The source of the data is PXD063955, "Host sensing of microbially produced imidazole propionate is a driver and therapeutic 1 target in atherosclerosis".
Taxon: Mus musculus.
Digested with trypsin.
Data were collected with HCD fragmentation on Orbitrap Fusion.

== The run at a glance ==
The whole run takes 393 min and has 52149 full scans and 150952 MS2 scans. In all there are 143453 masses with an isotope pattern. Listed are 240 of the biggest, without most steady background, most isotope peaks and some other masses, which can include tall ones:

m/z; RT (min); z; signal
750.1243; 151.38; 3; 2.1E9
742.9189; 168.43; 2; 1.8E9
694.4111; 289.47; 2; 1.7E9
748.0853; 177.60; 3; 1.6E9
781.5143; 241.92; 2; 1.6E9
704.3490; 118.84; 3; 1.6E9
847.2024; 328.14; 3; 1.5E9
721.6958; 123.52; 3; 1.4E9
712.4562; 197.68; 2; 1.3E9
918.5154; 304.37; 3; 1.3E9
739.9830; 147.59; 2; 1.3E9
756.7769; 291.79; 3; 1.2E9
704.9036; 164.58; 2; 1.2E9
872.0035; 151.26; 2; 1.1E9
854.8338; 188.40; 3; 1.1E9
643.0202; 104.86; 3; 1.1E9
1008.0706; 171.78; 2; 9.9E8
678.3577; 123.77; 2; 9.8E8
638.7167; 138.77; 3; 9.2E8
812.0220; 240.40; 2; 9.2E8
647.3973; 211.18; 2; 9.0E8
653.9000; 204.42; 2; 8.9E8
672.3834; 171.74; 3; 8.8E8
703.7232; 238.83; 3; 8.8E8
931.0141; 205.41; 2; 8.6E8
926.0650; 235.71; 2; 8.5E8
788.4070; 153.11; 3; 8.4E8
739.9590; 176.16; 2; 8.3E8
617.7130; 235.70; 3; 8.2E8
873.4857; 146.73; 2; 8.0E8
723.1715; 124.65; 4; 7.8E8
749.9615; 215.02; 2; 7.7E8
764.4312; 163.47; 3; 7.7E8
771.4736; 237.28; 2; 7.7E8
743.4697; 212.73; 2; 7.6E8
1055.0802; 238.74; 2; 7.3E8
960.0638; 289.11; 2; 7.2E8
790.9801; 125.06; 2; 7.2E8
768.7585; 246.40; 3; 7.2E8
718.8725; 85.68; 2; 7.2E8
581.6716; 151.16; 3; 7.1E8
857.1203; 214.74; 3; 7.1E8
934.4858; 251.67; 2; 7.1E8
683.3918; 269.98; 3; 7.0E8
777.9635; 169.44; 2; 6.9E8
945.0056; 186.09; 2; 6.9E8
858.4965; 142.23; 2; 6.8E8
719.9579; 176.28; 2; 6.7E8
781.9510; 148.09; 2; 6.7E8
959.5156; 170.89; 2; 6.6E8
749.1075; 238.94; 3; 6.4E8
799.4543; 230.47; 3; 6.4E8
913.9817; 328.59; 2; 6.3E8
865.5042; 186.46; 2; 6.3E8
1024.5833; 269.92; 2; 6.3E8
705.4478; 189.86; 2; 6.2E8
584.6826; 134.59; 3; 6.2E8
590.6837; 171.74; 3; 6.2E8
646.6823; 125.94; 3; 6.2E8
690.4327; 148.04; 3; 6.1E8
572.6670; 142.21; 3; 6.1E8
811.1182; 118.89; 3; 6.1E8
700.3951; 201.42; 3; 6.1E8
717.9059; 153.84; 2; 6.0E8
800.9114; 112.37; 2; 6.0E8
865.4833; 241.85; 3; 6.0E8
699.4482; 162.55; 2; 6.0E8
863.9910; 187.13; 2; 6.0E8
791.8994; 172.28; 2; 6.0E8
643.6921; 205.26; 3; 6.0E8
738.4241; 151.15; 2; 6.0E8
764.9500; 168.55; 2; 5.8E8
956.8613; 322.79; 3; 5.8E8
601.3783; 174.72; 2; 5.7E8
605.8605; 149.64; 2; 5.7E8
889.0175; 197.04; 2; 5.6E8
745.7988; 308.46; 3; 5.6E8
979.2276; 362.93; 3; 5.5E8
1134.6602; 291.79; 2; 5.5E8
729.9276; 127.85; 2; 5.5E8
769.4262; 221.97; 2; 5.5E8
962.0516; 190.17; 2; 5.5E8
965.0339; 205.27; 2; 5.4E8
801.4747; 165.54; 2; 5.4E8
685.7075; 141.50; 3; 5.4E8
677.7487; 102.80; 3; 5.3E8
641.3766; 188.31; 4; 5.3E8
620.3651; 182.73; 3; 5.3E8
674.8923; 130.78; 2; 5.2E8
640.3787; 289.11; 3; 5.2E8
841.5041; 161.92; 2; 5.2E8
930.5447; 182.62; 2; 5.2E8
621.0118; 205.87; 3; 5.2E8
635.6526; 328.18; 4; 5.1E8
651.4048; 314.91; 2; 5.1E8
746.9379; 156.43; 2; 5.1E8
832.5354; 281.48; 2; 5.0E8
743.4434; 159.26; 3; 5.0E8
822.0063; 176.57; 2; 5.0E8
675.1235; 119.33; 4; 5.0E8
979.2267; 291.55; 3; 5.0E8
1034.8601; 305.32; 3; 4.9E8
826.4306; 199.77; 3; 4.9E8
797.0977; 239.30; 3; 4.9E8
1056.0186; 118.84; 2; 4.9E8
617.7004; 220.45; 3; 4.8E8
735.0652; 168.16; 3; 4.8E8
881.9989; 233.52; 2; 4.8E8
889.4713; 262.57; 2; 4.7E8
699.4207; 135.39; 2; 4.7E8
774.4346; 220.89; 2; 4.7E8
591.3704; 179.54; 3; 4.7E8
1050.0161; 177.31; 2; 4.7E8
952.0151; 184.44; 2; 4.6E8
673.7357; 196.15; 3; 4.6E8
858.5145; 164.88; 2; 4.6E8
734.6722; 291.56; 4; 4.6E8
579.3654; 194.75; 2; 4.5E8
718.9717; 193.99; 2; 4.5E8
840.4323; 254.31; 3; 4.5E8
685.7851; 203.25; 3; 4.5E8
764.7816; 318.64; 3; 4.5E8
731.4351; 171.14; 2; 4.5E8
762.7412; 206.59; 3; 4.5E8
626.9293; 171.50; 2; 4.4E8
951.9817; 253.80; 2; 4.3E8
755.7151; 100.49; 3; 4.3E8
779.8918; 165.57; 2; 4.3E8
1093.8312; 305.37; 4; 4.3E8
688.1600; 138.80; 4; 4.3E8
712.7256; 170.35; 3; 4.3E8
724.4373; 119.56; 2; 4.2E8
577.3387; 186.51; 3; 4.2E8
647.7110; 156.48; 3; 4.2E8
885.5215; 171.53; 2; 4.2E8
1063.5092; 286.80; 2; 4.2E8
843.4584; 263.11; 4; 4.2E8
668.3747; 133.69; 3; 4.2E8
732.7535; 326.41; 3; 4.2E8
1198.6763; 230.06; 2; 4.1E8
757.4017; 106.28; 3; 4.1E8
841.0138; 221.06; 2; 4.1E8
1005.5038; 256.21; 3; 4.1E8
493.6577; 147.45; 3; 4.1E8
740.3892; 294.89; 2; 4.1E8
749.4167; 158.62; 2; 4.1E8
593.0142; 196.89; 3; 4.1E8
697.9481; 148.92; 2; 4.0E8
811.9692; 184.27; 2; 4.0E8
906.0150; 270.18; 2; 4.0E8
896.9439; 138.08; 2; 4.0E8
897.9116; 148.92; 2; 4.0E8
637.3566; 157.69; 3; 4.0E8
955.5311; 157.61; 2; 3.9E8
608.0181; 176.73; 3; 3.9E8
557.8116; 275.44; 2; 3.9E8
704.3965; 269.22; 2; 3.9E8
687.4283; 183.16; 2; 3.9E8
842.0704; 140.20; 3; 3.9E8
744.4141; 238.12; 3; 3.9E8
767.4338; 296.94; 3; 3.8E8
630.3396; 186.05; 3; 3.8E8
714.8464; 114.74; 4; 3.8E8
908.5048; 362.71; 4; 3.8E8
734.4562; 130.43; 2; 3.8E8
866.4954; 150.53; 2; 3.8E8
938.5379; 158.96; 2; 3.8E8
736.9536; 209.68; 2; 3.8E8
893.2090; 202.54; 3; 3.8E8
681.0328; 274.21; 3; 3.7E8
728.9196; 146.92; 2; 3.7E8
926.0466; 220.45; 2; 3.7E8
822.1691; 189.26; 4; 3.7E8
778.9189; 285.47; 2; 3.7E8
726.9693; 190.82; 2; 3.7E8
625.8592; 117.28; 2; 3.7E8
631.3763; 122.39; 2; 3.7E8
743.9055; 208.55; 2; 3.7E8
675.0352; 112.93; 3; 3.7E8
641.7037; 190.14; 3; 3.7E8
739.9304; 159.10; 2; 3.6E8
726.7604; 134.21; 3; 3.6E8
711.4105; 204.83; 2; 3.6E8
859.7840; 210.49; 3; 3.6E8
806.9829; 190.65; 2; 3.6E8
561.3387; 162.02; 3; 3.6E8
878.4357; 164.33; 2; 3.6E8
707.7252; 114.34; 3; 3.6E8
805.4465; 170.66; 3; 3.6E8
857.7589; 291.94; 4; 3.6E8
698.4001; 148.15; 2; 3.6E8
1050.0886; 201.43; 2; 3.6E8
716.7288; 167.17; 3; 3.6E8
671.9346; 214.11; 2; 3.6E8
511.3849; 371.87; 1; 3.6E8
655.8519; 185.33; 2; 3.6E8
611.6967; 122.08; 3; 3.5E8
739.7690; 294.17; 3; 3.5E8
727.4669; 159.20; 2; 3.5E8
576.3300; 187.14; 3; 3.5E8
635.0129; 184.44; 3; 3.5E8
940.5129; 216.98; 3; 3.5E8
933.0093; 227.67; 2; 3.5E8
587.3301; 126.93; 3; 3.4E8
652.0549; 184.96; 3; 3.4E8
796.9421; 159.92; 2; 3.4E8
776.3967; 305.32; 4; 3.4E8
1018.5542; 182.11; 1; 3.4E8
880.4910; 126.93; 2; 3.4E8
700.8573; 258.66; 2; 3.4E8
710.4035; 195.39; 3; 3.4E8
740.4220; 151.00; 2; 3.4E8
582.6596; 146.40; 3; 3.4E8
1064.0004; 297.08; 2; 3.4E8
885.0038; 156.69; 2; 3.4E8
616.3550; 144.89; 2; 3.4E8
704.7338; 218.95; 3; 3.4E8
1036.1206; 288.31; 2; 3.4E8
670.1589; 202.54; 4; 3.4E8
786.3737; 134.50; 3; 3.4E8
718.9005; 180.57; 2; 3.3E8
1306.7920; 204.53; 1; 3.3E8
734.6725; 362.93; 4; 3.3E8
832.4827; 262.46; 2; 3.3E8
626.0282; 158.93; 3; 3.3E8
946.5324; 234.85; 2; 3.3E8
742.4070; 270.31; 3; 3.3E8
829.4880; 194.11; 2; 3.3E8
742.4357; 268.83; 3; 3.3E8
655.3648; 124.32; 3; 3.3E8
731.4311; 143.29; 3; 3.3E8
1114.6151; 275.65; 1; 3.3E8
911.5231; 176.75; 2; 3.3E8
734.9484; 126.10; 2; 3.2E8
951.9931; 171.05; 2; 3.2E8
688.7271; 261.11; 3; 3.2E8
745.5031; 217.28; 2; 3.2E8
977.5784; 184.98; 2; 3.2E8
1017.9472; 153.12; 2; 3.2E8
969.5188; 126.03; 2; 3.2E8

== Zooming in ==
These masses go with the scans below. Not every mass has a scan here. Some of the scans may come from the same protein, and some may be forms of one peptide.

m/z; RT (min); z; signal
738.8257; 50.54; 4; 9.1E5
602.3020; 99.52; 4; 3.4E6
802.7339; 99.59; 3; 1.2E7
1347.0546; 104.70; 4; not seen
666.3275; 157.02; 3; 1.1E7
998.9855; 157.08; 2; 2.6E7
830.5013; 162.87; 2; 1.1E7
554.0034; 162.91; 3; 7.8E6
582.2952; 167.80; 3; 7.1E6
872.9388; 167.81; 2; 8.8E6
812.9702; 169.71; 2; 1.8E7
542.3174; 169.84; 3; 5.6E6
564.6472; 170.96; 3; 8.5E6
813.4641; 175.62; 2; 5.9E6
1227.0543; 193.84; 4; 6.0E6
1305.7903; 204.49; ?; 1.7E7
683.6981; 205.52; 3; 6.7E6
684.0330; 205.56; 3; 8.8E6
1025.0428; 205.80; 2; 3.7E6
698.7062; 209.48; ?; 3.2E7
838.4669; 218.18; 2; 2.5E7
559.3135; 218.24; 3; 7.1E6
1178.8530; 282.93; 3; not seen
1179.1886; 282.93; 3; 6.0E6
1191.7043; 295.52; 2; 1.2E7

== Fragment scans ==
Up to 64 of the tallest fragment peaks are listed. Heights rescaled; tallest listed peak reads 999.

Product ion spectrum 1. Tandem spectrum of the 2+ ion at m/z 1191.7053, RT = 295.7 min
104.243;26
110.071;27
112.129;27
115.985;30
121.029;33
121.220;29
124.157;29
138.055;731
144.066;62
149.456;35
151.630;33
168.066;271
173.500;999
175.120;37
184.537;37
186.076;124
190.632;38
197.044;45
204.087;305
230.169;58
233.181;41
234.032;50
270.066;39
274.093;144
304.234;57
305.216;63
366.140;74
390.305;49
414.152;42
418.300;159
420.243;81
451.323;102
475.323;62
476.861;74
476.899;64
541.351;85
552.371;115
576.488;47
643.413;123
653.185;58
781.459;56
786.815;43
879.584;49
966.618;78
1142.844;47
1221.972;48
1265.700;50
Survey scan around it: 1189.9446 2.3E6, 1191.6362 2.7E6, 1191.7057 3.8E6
Labelled peaks: 451.323 [y1]; 552.371 [y2]; 879.584 [y5]; 966.618 [y6]; 418.300 [b1]; 475.323 [b2]; 643.413 [b4]; 390.305 [a1]; 305.216 [intact tag]
Possible peptides:
* (tmtpro)-IGPAPAFAGDTISLTITK(tmtpro) at M+1 - 90%

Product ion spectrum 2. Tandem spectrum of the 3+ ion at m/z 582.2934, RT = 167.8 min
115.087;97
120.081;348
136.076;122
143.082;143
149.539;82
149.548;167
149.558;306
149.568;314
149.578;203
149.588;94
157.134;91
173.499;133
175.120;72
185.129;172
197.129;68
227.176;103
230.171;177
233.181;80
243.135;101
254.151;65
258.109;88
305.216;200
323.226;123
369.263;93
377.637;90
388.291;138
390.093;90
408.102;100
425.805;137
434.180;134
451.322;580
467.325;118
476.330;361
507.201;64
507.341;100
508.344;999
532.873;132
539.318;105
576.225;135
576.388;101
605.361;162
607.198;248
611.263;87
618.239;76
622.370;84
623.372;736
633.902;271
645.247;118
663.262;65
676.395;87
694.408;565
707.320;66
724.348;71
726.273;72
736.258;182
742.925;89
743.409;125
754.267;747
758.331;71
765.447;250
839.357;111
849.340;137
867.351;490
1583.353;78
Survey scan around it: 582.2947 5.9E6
Labelled peaks: 451.322 [y1]; 508.344 [y2]; 623.372 [y3]; 694.408 [y4]; 765.447 [y5]; 408.102 [b3]; 607.198 [b6]; 754.267 [b7]; 867.351 [b8]; 605.361 [y3-H2O]; 676.395 [y4-H2O]; 390.093 [b3-H2O]; 736.258 [b7-H2O]; 849.340 [b8-H2O]; 726.273 [a7]; 839.357 [a8]; 115.087 [int(AA-CO)]; 143.082 [int(AA)]; 157.134 [int(LA-CO)]; 185.129 [int(LA)]; 227.176 [int(LL)]; 258.109 [int(AAD)]; 120.081 [immonium F]; 305.216 [intact tag]
Possible peptides:
* C(cam)SC(cam)AAGFLLAADGK(tmtpro) - 99%

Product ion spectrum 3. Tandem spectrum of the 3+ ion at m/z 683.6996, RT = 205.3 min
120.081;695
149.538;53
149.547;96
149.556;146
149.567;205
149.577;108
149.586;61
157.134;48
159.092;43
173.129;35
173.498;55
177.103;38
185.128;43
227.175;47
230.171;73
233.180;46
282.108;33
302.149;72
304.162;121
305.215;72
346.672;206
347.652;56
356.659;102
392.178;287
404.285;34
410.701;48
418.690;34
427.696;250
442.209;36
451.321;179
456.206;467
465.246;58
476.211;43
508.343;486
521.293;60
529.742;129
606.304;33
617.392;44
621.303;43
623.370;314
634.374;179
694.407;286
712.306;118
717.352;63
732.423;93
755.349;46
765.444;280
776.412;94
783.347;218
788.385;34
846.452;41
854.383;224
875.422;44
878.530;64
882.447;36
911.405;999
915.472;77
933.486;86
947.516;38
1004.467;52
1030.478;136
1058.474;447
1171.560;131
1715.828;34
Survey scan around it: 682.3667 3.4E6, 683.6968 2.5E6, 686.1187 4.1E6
Against scan 2, the neutral mass is about 304.22 Da heavier. Recurring here: that scan's y1, y2, y3, y4 and y5. Shifted by that mass: that scan's b3 to 712.306, b6 to 911.405, b7 to 1058.474, b8 to 1171.560.
Labelled peaks: 451.321 [y1]; 508.343 [y2]; 623.370 [y3]; 694.407 [y4]; 765.444 [y5]; 878.530 [y6]; 465.246 [b1]; 712.306 [b3]; 783.347 [b4]; 854.383 [b5]; 911.405 [b6]; 1058.474 [b7]; 1171.560 [b8]; 755.349 [a4]; 1030.478 [a7]; 157.134 [int(LA-CO)]; 185.128 [int(LA)]; 227.175 [int(LL)]; 120.081 [immonium F]; 305.215 [intact tag]
Possible peptides:
* (tmtpro)-C(cam)SC(cam)AAGFLLAADGK(tmtpro) - 99%

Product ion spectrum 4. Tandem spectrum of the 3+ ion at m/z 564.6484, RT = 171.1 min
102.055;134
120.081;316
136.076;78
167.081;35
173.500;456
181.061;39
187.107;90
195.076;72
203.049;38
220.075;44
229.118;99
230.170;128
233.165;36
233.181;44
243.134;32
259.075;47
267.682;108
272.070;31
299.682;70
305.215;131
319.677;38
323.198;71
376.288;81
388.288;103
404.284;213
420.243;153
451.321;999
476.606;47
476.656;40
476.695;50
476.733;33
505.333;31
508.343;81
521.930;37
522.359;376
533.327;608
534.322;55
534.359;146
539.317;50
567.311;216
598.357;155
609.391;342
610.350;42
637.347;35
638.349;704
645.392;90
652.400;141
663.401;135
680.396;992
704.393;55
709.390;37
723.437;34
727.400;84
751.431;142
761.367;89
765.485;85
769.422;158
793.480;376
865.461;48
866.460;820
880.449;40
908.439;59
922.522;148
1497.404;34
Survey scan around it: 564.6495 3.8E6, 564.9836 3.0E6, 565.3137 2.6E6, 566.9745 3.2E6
Labelled peaks: 451.321 [y1]; 598.357 [y2]; 299.682 [y2^2+]; 727.400 [y3]; 420.243 [b1]; 567.311 [b2]; 638.349 [b3]; 751.431 [b4]; 866.460 [b5]; 534.359 [y2-CH4SO]; 267.682 [y2-CH4SO^2+]; 663.401 [y3-CH4SO]; 709.390 [y3-H2O]; 539.317 [a2]; 610.350 [a3]; 723.437 [a4]; 102.055 [immonium E]; 120.081 [immonium F]; 305.215 [intact tag]
Possible peptides:
* (tmtpro)-DFALDVEM(ox)K(tmtpro) - 90%
Likely also present: (tmtpro)-VEFLEC(cam)SAK(tmtpro) [z=3] - 522.359 [y2]; 533.327 [b2]; 609.391 [y3]; 680.396 [b3]; 769.422 [y4]; 793.480 [b4]; 922.522 [b5]

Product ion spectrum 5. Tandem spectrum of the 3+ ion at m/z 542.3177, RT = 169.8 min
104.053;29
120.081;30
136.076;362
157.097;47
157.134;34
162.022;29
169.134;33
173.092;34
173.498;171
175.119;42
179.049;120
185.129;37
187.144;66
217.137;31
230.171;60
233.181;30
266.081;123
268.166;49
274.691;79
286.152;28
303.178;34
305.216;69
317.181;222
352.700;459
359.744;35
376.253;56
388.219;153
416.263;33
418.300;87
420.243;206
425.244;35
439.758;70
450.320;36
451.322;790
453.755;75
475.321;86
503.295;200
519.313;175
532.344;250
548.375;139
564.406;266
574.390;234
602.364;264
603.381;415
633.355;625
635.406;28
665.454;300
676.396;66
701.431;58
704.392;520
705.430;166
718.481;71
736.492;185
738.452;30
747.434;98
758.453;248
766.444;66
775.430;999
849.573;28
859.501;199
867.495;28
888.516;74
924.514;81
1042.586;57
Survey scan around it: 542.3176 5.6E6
Labelled peaks: 175.119 [y1]; 303.178 [y2]; 416.263 [y3]; 503.295 [y4]; 602.364 [y5]; 701.431 [y6]; 758.453 [y7]; 859.501 [y8]; 418.300 [b1]; 532.344 [b2]; 603.381 [b3]; 766.444 [b4]; 867.495 [b5]; 924.514 [b6]; 286.152 [y2-NH3]; 738.452 [a4]; 136.076 [immonium Y]; 305.216 [intact tag]
Possible peptides:
* (tmtpro)-LNAYTGVVSLQR - 99%

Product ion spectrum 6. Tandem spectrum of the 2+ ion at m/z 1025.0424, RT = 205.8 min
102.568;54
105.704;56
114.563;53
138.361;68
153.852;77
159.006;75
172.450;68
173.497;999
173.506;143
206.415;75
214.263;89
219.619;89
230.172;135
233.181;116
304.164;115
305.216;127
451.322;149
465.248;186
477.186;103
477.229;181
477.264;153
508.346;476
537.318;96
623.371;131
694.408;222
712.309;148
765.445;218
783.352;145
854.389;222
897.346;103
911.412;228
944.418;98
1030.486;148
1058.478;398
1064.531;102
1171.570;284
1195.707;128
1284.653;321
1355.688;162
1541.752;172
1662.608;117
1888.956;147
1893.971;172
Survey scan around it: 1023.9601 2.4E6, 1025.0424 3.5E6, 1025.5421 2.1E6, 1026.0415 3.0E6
The same neutral mass as scan 3, in a different charge state and at about the same time. The peaks in common include that scan's b6, b7, b8, y1, y2, y3, y4 and y5.
Labelled peaks: 451.322 [y1]; 508.346 [y2]; 623.371 [y3]; 694.408 [y4]; 765.445 [y5]; 1195.707 [y9]; 465.248 [b1]; 712.309 [b3]; 783.352 [b4]; 854.389 [b5]; 911.412 [b6]; 1058.478 [b7]; 1171.570 [b8]; 1284.653 [b9]; 1355.688 [b10]; 1541.752 [b12]; 1030.486 [a7]; 305.216 [intact tag]
Possible peptides:
* (tmtpro)-C(cam)SC(cam)AAGFLLAADGK(tmtpro) - 99%

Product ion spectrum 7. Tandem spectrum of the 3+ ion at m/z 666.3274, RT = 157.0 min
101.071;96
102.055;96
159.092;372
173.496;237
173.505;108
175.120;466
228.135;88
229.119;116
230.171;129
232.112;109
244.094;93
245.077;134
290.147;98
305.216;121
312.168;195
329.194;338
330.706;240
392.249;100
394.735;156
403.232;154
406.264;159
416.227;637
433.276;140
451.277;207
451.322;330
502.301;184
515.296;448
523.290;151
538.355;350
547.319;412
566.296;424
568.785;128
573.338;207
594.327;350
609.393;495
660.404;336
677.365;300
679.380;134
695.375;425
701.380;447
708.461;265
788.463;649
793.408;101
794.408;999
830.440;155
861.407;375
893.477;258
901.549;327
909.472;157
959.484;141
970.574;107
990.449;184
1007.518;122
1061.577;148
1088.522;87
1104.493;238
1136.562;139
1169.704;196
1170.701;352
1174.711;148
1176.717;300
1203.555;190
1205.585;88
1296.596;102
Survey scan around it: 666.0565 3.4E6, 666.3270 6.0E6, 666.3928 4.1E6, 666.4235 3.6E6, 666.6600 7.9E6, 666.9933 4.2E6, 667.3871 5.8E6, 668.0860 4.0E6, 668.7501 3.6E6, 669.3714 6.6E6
Labelled peaks: 175.120 [y1]; 329.194 [y3]; 416.227 [y4]; 515.296 [y5]; 701.380 [y6]; 861.407 [y7]; 990.449 [y8]; 1104.493 [y9]; 1203.555 [y10]; 406.264 [b1]; 566.296 [b2]; 679.380 [b3]; 794.408 [b4]; 893.477 [b5]; 1007.518 [b6]; 1136.562 [b7]; 1296.596 [b8]; 312.168 [y3-NH3]; 229.119 [int(ID)]; 244.094 [int(NE)]; 102.055 [immonium E]; 159.092 [immonium W]; 305.216 [intact tag]
Possible peptides:
* (tmtpro)-TC(cam)IDVNEC(cam)WVSPGR - 90%
Likely also present: (tmtpro)-QNLQIC(cam)VQVASK(tmtpro) [z=3] - 451.322 [y1]; 538.355 [y2]; 547.319 [b2]; 609.393 [y3]; 660.404 [b3]; 708.461 [y4]; 788.463 [b4]; 901.549 [b5]; 1061.577 [b6]

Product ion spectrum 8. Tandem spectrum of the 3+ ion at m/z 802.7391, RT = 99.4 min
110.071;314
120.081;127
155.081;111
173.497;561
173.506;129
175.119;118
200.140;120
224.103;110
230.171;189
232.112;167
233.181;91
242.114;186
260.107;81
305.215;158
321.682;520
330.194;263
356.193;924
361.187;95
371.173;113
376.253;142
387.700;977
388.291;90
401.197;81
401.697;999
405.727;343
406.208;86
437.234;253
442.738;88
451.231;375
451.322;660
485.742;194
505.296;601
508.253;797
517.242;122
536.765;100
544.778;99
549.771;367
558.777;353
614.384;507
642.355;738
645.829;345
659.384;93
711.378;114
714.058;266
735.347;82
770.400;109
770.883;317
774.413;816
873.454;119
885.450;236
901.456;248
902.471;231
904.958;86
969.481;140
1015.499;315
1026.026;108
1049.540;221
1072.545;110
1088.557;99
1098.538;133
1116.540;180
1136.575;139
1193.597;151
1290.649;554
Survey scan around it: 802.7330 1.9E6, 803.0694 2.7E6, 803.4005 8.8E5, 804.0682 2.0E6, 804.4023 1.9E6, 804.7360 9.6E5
Labelled peaks: 451.322 [y1]; 614.384 [y2]; 774.413 [y3]; 902.471 [y4]; 1049.540 [y5]; 1136.575 [y6]; 1193.597 [y7]; 1290.649 [y8]; 645.829 [y8^2+]; 376.253 [b1]; 505.296 [b2]; 642.355 [b3]; 321.682 [b3^2+]; 401.697 [b4^2+]; 901.456 [b5]; 451.231 [b5^2+]; 1015.499 [b6]; 508.253 [b6^2+]; 1116.540 [b7]; 558.777 [b7^2+]; 885.450 [y4-NH3]; 1098.538 [b7-H2O]; 549.771 [b7-H2O^2+]; 873.454 [a5]; 1088.557 [a7]; 155.081 [int(PG)]; 224.103 [int(PGS-H2O)]; 232.112 [int(C(cam)V-CO)]; 242.114 [int(PGS)]; 260.107 [int(C(cam)V)]; 517.242 [int(PGSFQ)]; 110.071 [immonium H]; 120.081 [immonium F]; 305.215 [intact tag]
Possible peptides:
* (tmtpro)-AEHC(cam)VNTPGSFQC(cam)YK(tmtpro) - 90%

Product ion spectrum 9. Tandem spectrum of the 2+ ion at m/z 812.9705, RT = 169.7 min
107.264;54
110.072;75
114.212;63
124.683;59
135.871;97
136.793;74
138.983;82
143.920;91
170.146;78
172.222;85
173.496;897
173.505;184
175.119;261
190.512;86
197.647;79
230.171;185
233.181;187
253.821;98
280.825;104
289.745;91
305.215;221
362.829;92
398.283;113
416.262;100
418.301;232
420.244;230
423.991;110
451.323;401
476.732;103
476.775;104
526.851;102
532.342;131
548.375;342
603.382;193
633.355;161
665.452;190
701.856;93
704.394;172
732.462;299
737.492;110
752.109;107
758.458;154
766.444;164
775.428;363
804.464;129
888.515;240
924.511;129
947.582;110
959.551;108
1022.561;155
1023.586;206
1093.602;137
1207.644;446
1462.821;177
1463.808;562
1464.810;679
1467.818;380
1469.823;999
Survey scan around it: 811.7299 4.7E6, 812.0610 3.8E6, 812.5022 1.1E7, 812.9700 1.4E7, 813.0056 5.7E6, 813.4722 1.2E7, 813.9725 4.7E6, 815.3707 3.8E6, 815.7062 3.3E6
Same neutral mass as scan 5, at another charge and at about the same time. The peaks in common include that scan's b1, b2, b3, b4, b6, y1, y3 and y7.
Labelled peaks: 175.119 [y1]; 416.262 [y3]; 758.458 [y7]; 1022.561 [y9]; 1093.602 [y10]; 1207.644 [y11]; 418.301 [b1]; 532.342 [b2]; 603.382 [b3]; 766.444 [b4]; 924.511 [b6]; 1023.586 [b7]; 804.464 [precursor-NH3^2+]; 305.215 [intact tag]
Possible peptides:
* (tmtpro)-LNAYTGVVSLQR - 99%

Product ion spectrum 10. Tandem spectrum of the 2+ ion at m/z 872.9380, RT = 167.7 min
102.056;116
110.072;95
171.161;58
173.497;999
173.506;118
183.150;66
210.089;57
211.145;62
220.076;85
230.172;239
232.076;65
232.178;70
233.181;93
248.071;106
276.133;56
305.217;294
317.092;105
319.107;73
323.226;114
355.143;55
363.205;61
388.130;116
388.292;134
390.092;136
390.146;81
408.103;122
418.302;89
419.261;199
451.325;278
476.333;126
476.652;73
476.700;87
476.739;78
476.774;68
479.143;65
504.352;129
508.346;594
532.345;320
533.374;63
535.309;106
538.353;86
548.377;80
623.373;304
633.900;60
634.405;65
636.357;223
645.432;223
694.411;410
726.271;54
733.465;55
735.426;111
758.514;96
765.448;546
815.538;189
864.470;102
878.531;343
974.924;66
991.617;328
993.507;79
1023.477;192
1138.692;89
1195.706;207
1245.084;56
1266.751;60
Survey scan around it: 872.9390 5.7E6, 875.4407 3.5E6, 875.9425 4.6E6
Same neutral mass as scan 2, in a different charge state and at about the same time. The peaks in common include scan 2's b3, y1, y2, y3, y4 and y5.
Labelled peaks: 451.325 [y1]; 508.346 [y2]; 623.373 [y3]; 694.411 [y4]; 765.448 [y5]; 878.531 [y6]; 991.617 [y7]; 1138.692 [y8]; 1195.706 [y9]; 1266.751 [y10]; 248.071 [b2]; 408.103 [b3]; 479.143 [b4]; 390.092 [b3-H2O]; 220.076 [a2]; 319.107 [int(SC(cam)A)]; 390.146 [int(SC(cam)AA)]; 305.217 [intact tag]
Possible peptides:
* C(cam)SC(cam)AAGFLLAADGK(tmtpro) - 99%

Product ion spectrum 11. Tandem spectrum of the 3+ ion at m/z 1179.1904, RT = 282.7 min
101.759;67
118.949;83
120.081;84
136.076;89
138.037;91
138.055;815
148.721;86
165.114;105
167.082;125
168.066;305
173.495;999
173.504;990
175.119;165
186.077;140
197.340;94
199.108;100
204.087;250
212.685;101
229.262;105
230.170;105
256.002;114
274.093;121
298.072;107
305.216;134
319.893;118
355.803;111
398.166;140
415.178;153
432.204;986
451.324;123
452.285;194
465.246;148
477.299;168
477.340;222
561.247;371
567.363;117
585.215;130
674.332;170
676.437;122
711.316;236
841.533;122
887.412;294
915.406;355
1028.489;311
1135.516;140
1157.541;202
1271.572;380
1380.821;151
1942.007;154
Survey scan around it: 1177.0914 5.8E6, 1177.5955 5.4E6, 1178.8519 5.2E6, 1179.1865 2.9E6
Labelled peaks: 175.119 [y1]; 432.204 [y3]; 561.247 [y4]; 674.332 [y5]; 1135.516 [y9]; 465.246 [b1]; 711.316 [b3]; 915.406 [b5]; 1028.489 [b6]; 1271.572 [b8]; 415.178 [y3-NH3]; 887.412 [a5]; 398.166 [int(PEGN)]; 120.081 [immonium F]; 305.216 [intact tag]
Possible peptides:
* (tmtpro)-C(cam)MDGFLQDPEGNC(cam)VDINEC(cam)TSLLEPC(cam)R at M+2 - 85%

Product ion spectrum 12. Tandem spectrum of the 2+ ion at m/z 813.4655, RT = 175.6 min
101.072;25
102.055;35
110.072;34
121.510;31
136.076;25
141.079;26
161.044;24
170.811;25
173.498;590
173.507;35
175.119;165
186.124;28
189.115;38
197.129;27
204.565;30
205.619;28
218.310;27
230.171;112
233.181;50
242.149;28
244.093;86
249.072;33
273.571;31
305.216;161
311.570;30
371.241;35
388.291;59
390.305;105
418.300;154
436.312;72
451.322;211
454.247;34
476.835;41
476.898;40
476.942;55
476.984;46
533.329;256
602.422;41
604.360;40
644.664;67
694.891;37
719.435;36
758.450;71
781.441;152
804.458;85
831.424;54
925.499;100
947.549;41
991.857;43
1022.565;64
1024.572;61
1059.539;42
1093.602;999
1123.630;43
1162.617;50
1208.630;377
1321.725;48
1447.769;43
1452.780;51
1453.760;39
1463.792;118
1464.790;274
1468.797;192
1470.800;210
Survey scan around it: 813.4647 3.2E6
Relative to scan 5, the neutral mass is about 0.99 Da heavier. Shared peaks include that scan's b1, y1 and y7. Shifted by that mass: scan 5's b2 to 533.329, b3 to 604.360, b6 to 925.499.
Labelled peaks: 175.119 [y1]; 758.450 [y7]; 1022.565 [y9]; 1093.602 [y10]; 1208.630 [y11]; 418.300 [b1]; 533.329 [b2]; 604.360 [b3]; 925.499 [b6]; 1024.572 [b7]; 1123.630 [b8]; 390.305 [a1]; 804.458 [precursor-H2O^2+]; 242.149 [int(LQ)]; 101.072 [immonium Q]; 136.076 [immonium Y]; 305.216 [intact tag]
Possible peptides:
* (tmtpro)-LN(deam)AYTGVVSLQR - 99%

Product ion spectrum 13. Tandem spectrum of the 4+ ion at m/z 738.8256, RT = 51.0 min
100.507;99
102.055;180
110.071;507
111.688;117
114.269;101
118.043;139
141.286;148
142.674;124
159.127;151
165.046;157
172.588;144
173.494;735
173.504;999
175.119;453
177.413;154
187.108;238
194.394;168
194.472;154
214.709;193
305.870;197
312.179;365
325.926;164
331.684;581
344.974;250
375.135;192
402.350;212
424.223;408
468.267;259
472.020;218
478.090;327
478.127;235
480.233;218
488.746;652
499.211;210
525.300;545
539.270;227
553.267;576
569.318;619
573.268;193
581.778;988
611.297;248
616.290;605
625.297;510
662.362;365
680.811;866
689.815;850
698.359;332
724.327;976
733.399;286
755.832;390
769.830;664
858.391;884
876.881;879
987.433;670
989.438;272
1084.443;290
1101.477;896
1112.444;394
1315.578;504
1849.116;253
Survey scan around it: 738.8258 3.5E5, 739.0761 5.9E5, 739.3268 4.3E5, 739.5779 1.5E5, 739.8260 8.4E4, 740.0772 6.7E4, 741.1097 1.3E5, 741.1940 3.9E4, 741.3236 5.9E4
Labelled peaks: 175.119 [y1]; 312.179 [y2]; 468.267 [y4]; 569.318 [y5]; 698.359 [y6]; 858.391 [y7]; 987.433 [y8]; 1101.477 [y9]; 1315.578 [y11]; 525.300 [b2]; 662.362 [b3]; 331.684 [b3^2+]; 733.399 [b4]; 424.223 [b5^2+]; 488.746 [b6^2+]; 553.267 [b7^2+]; 581.778 [b8^2+]; 625.297 [b9^2+]; 689.815 [b10^2+]; 769.830 [b11^2+]; 876.881 [b13^2+]; 1084.443 [y9-NH3]; 480.233 [b6-NH3^2+]; 573.268 [b8-NH3^2+]; 616.290 [b9-H2O^2+]; 680.811 [b10-H2O^2+]; 375.135 [int(C(cam)VD)]; 102.055 [immonium E]; 110.071 [immonium H]
Possible peptides:
* (tmtpro)-GYHANEEGSEC(cam)VDVNEC(cam)ETGVHR - 99%

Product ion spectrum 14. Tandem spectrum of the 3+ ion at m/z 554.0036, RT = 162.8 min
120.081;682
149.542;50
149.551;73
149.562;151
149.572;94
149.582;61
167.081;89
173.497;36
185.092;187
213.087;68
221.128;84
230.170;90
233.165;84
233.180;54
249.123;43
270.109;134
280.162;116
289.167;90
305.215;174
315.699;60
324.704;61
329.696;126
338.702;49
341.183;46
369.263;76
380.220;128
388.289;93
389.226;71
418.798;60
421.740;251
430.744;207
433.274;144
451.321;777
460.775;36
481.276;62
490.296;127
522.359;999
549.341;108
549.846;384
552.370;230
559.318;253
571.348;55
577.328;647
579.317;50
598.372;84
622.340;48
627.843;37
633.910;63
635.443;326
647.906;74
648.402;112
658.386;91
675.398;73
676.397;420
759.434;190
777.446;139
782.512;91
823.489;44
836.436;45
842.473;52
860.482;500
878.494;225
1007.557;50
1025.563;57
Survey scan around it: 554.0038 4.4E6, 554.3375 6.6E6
Labelled peaks: 451.321 [y1]; 522.359 [y2]; 635.443 [y3]; 782.512 [y4]; 433.274 [b1]; 490.296 [b2]; 577.328 [b3]; 676.397 [b4]; 777.446 [b5]; 878.494 [b6]; 1025.563 [b7]; 559.318 [b3-H2O]; 658.386 [b4-H2O]; 759.434 [b5-H2O]; 860.482 [b6-H2O]; 1007.557 [b7-H2O]; 648.402 [a4]; 221.128 [int(TF-CO)]; 249.123 [int(TF)]; 120.081 [immonium F]; 305.215 [intact tag]
Possible peptides:
* (tmtpro)-QGSVTTFLAK(tmtpro) - 99%

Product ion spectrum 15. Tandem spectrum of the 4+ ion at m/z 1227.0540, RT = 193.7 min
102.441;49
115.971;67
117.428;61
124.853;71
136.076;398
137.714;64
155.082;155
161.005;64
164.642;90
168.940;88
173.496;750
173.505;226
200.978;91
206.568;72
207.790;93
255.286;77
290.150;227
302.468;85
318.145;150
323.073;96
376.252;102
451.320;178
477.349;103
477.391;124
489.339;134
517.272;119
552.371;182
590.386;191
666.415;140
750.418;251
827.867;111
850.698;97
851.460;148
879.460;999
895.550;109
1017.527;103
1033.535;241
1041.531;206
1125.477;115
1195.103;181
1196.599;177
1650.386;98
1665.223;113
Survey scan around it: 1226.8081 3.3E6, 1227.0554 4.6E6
Labelled peaks: 451.320 [y1]; 552.371 [y2]; 666.415 [y3]; 1041.531 [y6]; 376.252 [b1]; 489.339 [b2]; 590.386 [b3]; 750.418 [b4]; 879.460 [b5]; 1033.535 [b7]; 1196.599 [b8]; 851.460 [a5]; 155.082 [int(PG)]; 318.145 [int(PGY)]; 136.076 [immonium Y]
Possible peptides:
* (tmtpro)-ALTC(cam)EPGYVLTDGEC(cam)TDVDEC(cam)VTGTHNC(cam)QAGFSC(cam)QNTK(tmtpro) at M+2 - 75%
* (tmtpro)-ALTC(cam)EPGYVLTDGEC(cam)TDVDEC(cam)VTGTHN(deam)C(cam)QAGFSC(cam)QNTK(tmtpro) at M+1 - 10%
A deamidated peptide is hard to tell from a heavier isotope of the unmodified one.

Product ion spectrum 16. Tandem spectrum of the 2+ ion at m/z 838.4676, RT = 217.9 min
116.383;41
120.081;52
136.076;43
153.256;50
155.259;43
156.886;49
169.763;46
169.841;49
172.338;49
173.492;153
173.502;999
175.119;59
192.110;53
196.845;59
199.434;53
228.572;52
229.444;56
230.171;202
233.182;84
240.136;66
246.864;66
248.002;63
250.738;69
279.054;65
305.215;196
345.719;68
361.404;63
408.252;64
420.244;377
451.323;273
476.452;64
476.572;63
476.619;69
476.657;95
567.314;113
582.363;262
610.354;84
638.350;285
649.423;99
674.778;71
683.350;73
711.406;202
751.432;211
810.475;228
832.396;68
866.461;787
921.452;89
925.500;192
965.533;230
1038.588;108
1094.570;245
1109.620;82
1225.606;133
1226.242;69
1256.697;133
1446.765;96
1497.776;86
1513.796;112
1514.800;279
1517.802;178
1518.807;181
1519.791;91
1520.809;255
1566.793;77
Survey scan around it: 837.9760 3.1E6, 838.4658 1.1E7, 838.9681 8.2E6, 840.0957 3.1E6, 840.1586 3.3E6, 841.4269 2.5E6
Against scan 4, this peptide measures about 16.00 Da lighter. Recurring here: scan 4's b1, b2, b3, b4, b5 and y1. Moved by the same mass: scan 4's y2 to 582.363, y3 to 711.406.
Labelled peaks: 451.323 [y1]; 582.363 [y2]; 711.406 [y3]; 810.475 [y4]; 925.500 [y5]; 1038.588 [y6]; 1109.620 [y7]; 1256.697 [y8]; 420.244 [b1]; 567.314 [b2]; 638.350 [b3]; 751.432 [b4]; 866.461 [b5]; 965.533 [b6]; 1094.570 [b7]; 1225.606 [b8]; 610.354 [a3]; 120.081 [immonium F]; 305.215 [intact tag]
Possible peptides:
* (tmtpro)-DFALDVEMK(tmtpro) - 99%

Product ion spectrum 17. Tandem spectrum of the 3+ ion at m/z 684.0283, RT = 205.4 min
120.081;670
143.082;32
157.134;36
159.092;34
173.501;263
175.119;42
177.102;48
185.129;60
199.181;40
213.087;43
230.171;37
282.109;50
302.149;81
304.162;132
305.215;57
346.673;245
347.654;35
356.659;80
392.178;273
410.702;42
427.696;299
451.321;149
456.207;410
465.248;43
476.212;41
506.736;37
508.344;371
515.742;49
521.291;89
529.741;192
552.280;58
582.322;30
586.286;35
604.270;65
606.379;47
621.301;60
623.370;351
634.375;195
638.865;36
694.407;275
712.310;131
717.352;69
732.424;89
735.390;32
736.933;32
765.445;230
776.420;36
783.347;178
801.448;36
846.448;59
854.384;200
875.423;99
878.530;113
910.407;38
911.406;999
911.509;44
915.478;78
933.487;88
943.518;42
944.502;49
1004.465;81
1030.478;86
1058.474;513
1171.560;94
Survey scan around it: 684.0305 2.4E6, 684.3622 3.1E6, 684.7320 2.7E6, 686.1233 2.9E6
Labelled peaks: 451.321 [y1]; 508.344 [y2]; 623.370 [y3]; 694.407 [y4]; 765.445 [y5]; 878.530 [y6]; 465.248 [b1]; 552.280 [b2]; 712.310 [b3]; 783.347 [b4]; 854.384 [b5]; 911.406 [b6]; 1058.474 [b7]; 1171.560 [b8]; 1030.478 [a7]; 143.082 [int(AA)]; 157.134 [int(LA-CO)]; 185.129 [int(LA)]; 120.081 [immonium F]; 305.215 [intact tag]
Possible peptides:
* (tmtpro)-C(cam)SC(cam)AAGFLLAADGK(tmtpro) at M+1 - 99%

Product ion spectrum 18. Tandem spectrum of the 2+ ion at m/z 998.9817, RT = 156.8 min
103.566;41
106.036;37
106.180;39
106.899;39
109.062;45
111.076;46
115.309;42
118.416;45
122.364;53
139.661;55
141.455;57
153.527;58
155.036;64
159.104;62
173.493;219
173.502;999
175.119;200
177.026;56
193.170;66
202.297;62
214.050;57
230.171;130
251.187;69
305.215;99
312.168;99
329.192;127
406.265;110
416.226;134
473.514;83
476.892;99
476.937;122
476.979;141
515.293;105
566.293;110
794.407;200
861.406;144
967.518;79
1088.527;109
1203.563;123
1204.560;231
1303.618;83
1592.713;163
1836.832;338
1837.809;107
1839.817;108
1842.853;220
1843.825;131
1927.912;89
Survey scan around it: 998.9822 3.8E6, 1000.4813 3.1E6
Same neutral mass as scan 7, in a different charge state and at about the same time. The peaks in common include that scan's b2, b4, y1, y3, y4, y5, y7 and y10.
Labelled peaks: 175.119 [y1]; 329.192 [y3]; 416.226 [y4]; 515.293 [y5]; 861.406 [y7]; 1203.563 [y10]; 406.265 [b1]; 566.293 [b2]; 794.407 [b4]; 312.168 [y3-NH3]; 305.215 [intact tag]
Possible peptides:
* (tmtpro)-TC(cam)IDVNEC(cam)WVSPGR - 99%

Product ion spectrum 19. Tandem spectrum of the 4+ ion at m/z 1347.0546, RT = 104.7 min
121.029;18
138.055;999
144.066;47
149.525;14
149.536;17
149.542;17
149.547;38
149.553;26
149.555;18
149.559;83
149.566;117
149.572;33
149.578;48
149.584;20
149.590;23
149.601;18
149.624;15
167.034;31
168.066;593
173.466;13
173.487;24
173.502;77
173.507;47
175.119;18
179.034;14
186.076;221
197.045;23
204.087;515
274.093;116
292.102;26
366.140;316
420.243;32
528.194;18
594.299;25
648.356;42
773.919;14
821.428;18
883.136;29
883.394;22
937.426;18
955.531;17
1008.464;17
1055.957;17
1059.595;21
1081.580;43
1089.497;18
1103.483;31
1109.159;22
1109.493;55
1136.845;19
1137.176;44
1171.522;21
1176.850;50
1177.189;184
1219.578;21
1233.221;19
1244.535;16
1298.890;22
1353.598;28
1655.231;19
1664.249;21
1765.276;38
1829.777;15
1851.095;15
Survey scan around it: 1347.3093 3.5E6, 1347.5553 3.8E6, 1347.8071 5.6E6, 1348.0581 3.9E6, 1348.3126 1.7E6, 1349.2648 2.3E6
Labelled peaks: 175.119 [y1]; 594.299 [y5]; 821.428 [y7]; 1219.578 [y10]; 420.243 [b1]; 648.356 [b3]; 937.426 [b5]; 1008.464 [b6]; 138.055 [HexNAc fragment]; 144.066 [HexNAc fragment]; 168.066 [HexNAc-2H2O]; 186.076 [HexNAc-H2O]; 204.087 [HexNAc]; 274.093 [NeuAc-H2O]; 292.102 [NeuAc]; 366.140 [HexHexNAc]; 528.194 [Hex2HexNAc]; 1109.159 [Y0^3+]; 1176.850 [Y1^3+]; 1109.493 [Y0^3+ isotope]; 1177.189 [Y1^3+ isotope]
Possible peptides:
* (tmtpro)-DLDEC(cam)ALGTHNC(cam)SEAETC(cam)HNIQGSFR, glycosylated (about 2060 Da of glycan, composition uncertain) - 90%

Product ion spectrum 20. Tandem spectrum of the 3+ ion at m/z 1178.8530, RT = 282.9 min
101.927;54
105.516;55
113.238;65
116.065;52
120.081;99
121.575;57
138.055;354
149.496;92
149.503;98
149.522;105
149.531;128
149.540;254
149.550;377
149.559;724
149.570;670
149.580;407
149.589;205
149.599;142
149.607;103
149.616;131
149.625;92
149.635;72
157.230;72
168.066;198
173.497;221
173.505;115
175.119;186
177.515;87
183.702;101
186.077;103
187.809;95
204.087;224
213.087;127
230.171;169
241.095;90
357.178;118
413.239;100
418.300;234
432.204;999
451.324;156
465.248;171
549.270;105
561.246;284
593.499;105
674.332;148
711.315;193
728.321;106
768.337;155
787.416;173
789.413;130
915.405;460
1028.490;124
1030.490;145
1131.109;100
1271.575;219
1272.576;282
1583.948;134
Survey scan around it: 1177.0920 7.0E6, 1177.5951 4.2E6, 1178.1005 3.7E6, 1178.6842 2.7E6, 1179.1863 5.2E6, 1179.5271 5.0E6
Labelled peaks: 175.119 [y1]; 432.204 [y3]; 561.246 [y4]; 674.332 [y5]; 787.416 [y6]; 465.248 [b1]; 711.315 [b3]; 768.337 [b4]; 915.405 [b5]; 1028.490 [b6]; 1271.575 [b8]; 357.178 [int(LQD)]; 120.081 [immonium F]; 1272.576 [b8 isotope]
Possible peptides:
* (tmtpro)-C(cam)MDGFLQDPEGNC(cam)VDINEC(cam)TSLLEPC(cam)R at M+1 - 75%
* (tmtpro)-C(cam)MDGFLQDPEGN(deam)C(cam)VDINEC(cam)TSLLEPC(cam)R - 10%
* (tmtpro)-C(cam)MDGFLQDPEGNC(cam)VDIN(deam)EC(cam)TSLLEPC(cam)R - 5%
A deamidated peptide is hard to tell from a heavier isotope of the unmodified one.

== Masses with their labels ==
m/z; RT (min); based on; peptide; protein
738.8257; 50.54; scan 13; (tmtpro)-GYHANEEGSEC(cam)VDVNEC(cam)ETGVHR; Fbln2
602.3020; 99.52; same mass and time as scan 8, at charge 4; (tmtpro)-AEHC(cam)VNTPGSFQC(cam)YK(tmtpro); Fbln2
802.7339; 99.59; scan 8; (tmtpro)-AEHC(cam)VNTPGSFQC(cam)YK(tmtpro); Fbln2
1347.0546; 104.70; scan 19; (tmtpro)-DLDEC(cam)ALGTHNC(cam)SEAETC(cam)HNIQGSFR, glycosylated (about 2060 Da of glycan, composition uncertain); Fbln2
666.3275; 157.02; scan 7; (tmtpro)-TC(cam)IDVNEC(cam)WVSPGR; Fbln2
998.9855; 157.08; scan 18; (tmtpro)-TC(cam)IDVNEC(cam)WVSPGR; Fbln2
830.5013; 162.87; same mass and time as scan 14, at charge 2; (tmtpro)-QGSVTTFLAK(tmtpro); Fbln2
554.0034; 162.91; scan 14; (tmtpro)-QGSVTTFLAK(tmtpro); Fbln2
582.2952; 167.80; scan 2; C(cam)SC(cam)AAGFLLAADGK(tmtpro); Fbln2
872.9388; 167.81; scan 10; C(cam)SC(cam)AAGFLLAADGK(tmtpro); Fbln2
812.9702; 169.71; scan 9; (tmtpro)-LNAYTGVVSLQR; Fbln2
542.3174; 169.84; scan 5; (tmtpro)-LNAYTGVVSLQR; Fbln2
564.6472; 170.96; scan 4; (tmtpro)-DFALDVEM(ox)K(tmtpro); Fbln2
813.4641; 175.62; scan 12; (tmtpro)-LN(deam)AYTGVVSLQR; Fbln2
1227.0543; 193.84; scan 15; (tmtpro)-ALTC(cam)EPGYVLTDGEC(cam)TDVDEC(cam)VTGTHNC(cam)QAGFSC(cam)QNTK(tmtpro) at M+2 (uncertain); Fbln2
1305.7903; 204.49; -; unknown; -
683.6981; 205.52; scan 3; (tmtpro)-C(cam)SC(cam)AAGFLLAADGK(tmtpro); Fbln2
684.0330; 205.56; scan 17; (tmtpro)-C(cam)SC(cam)AAGFLLAADGK(tmtpro) at M+1; Fbln2
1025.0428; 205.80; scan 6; (tmtpro)-C(cam)SC(cam)AAGFLLAADGK(tmtpro); Fbln2
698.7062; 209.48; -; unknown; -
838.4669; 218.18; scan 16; (tmtpro)-DFALDVEMK(tmtpro); Fbln2
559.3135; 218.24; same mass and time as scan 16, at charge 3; (tmtpro)-DFALDVEMK(tmtpro); Fbln2
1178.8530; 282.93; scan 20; (tmtpro)-C(cam)MDGFLQDPEGNC(cam)VDINEC(cam)TSLLEPC(cam)R at M+1 (uncertain); Fbln2
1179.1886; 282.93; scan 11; (tmtpro)-C(cam)MDGFLQDPEGNC(cam)VDINEC(cam)TSLLEPC(cam)R at M+2; Fbln2
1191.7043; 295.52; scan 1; (tmtpro)-IGPAPAFAGDTISLTITK(tmtpro) at M+1; Fbln2

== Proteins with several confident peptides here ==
- Scans 1, 2, 3, 4, 5, 6, 7, 8, 9, 10, 11, 12, 13, 14, 15, 16, 17, 18, 19 and 20: 11 peptides of Fibulin-2 (Fbln2, P37889). These scans cover residues 770-822, 833-859, 883-905, 935-948, 963-976, 1062-1087, 1143-1160, 1172-1183, 1190-1198 and 1202-1211 of its 1221 residues.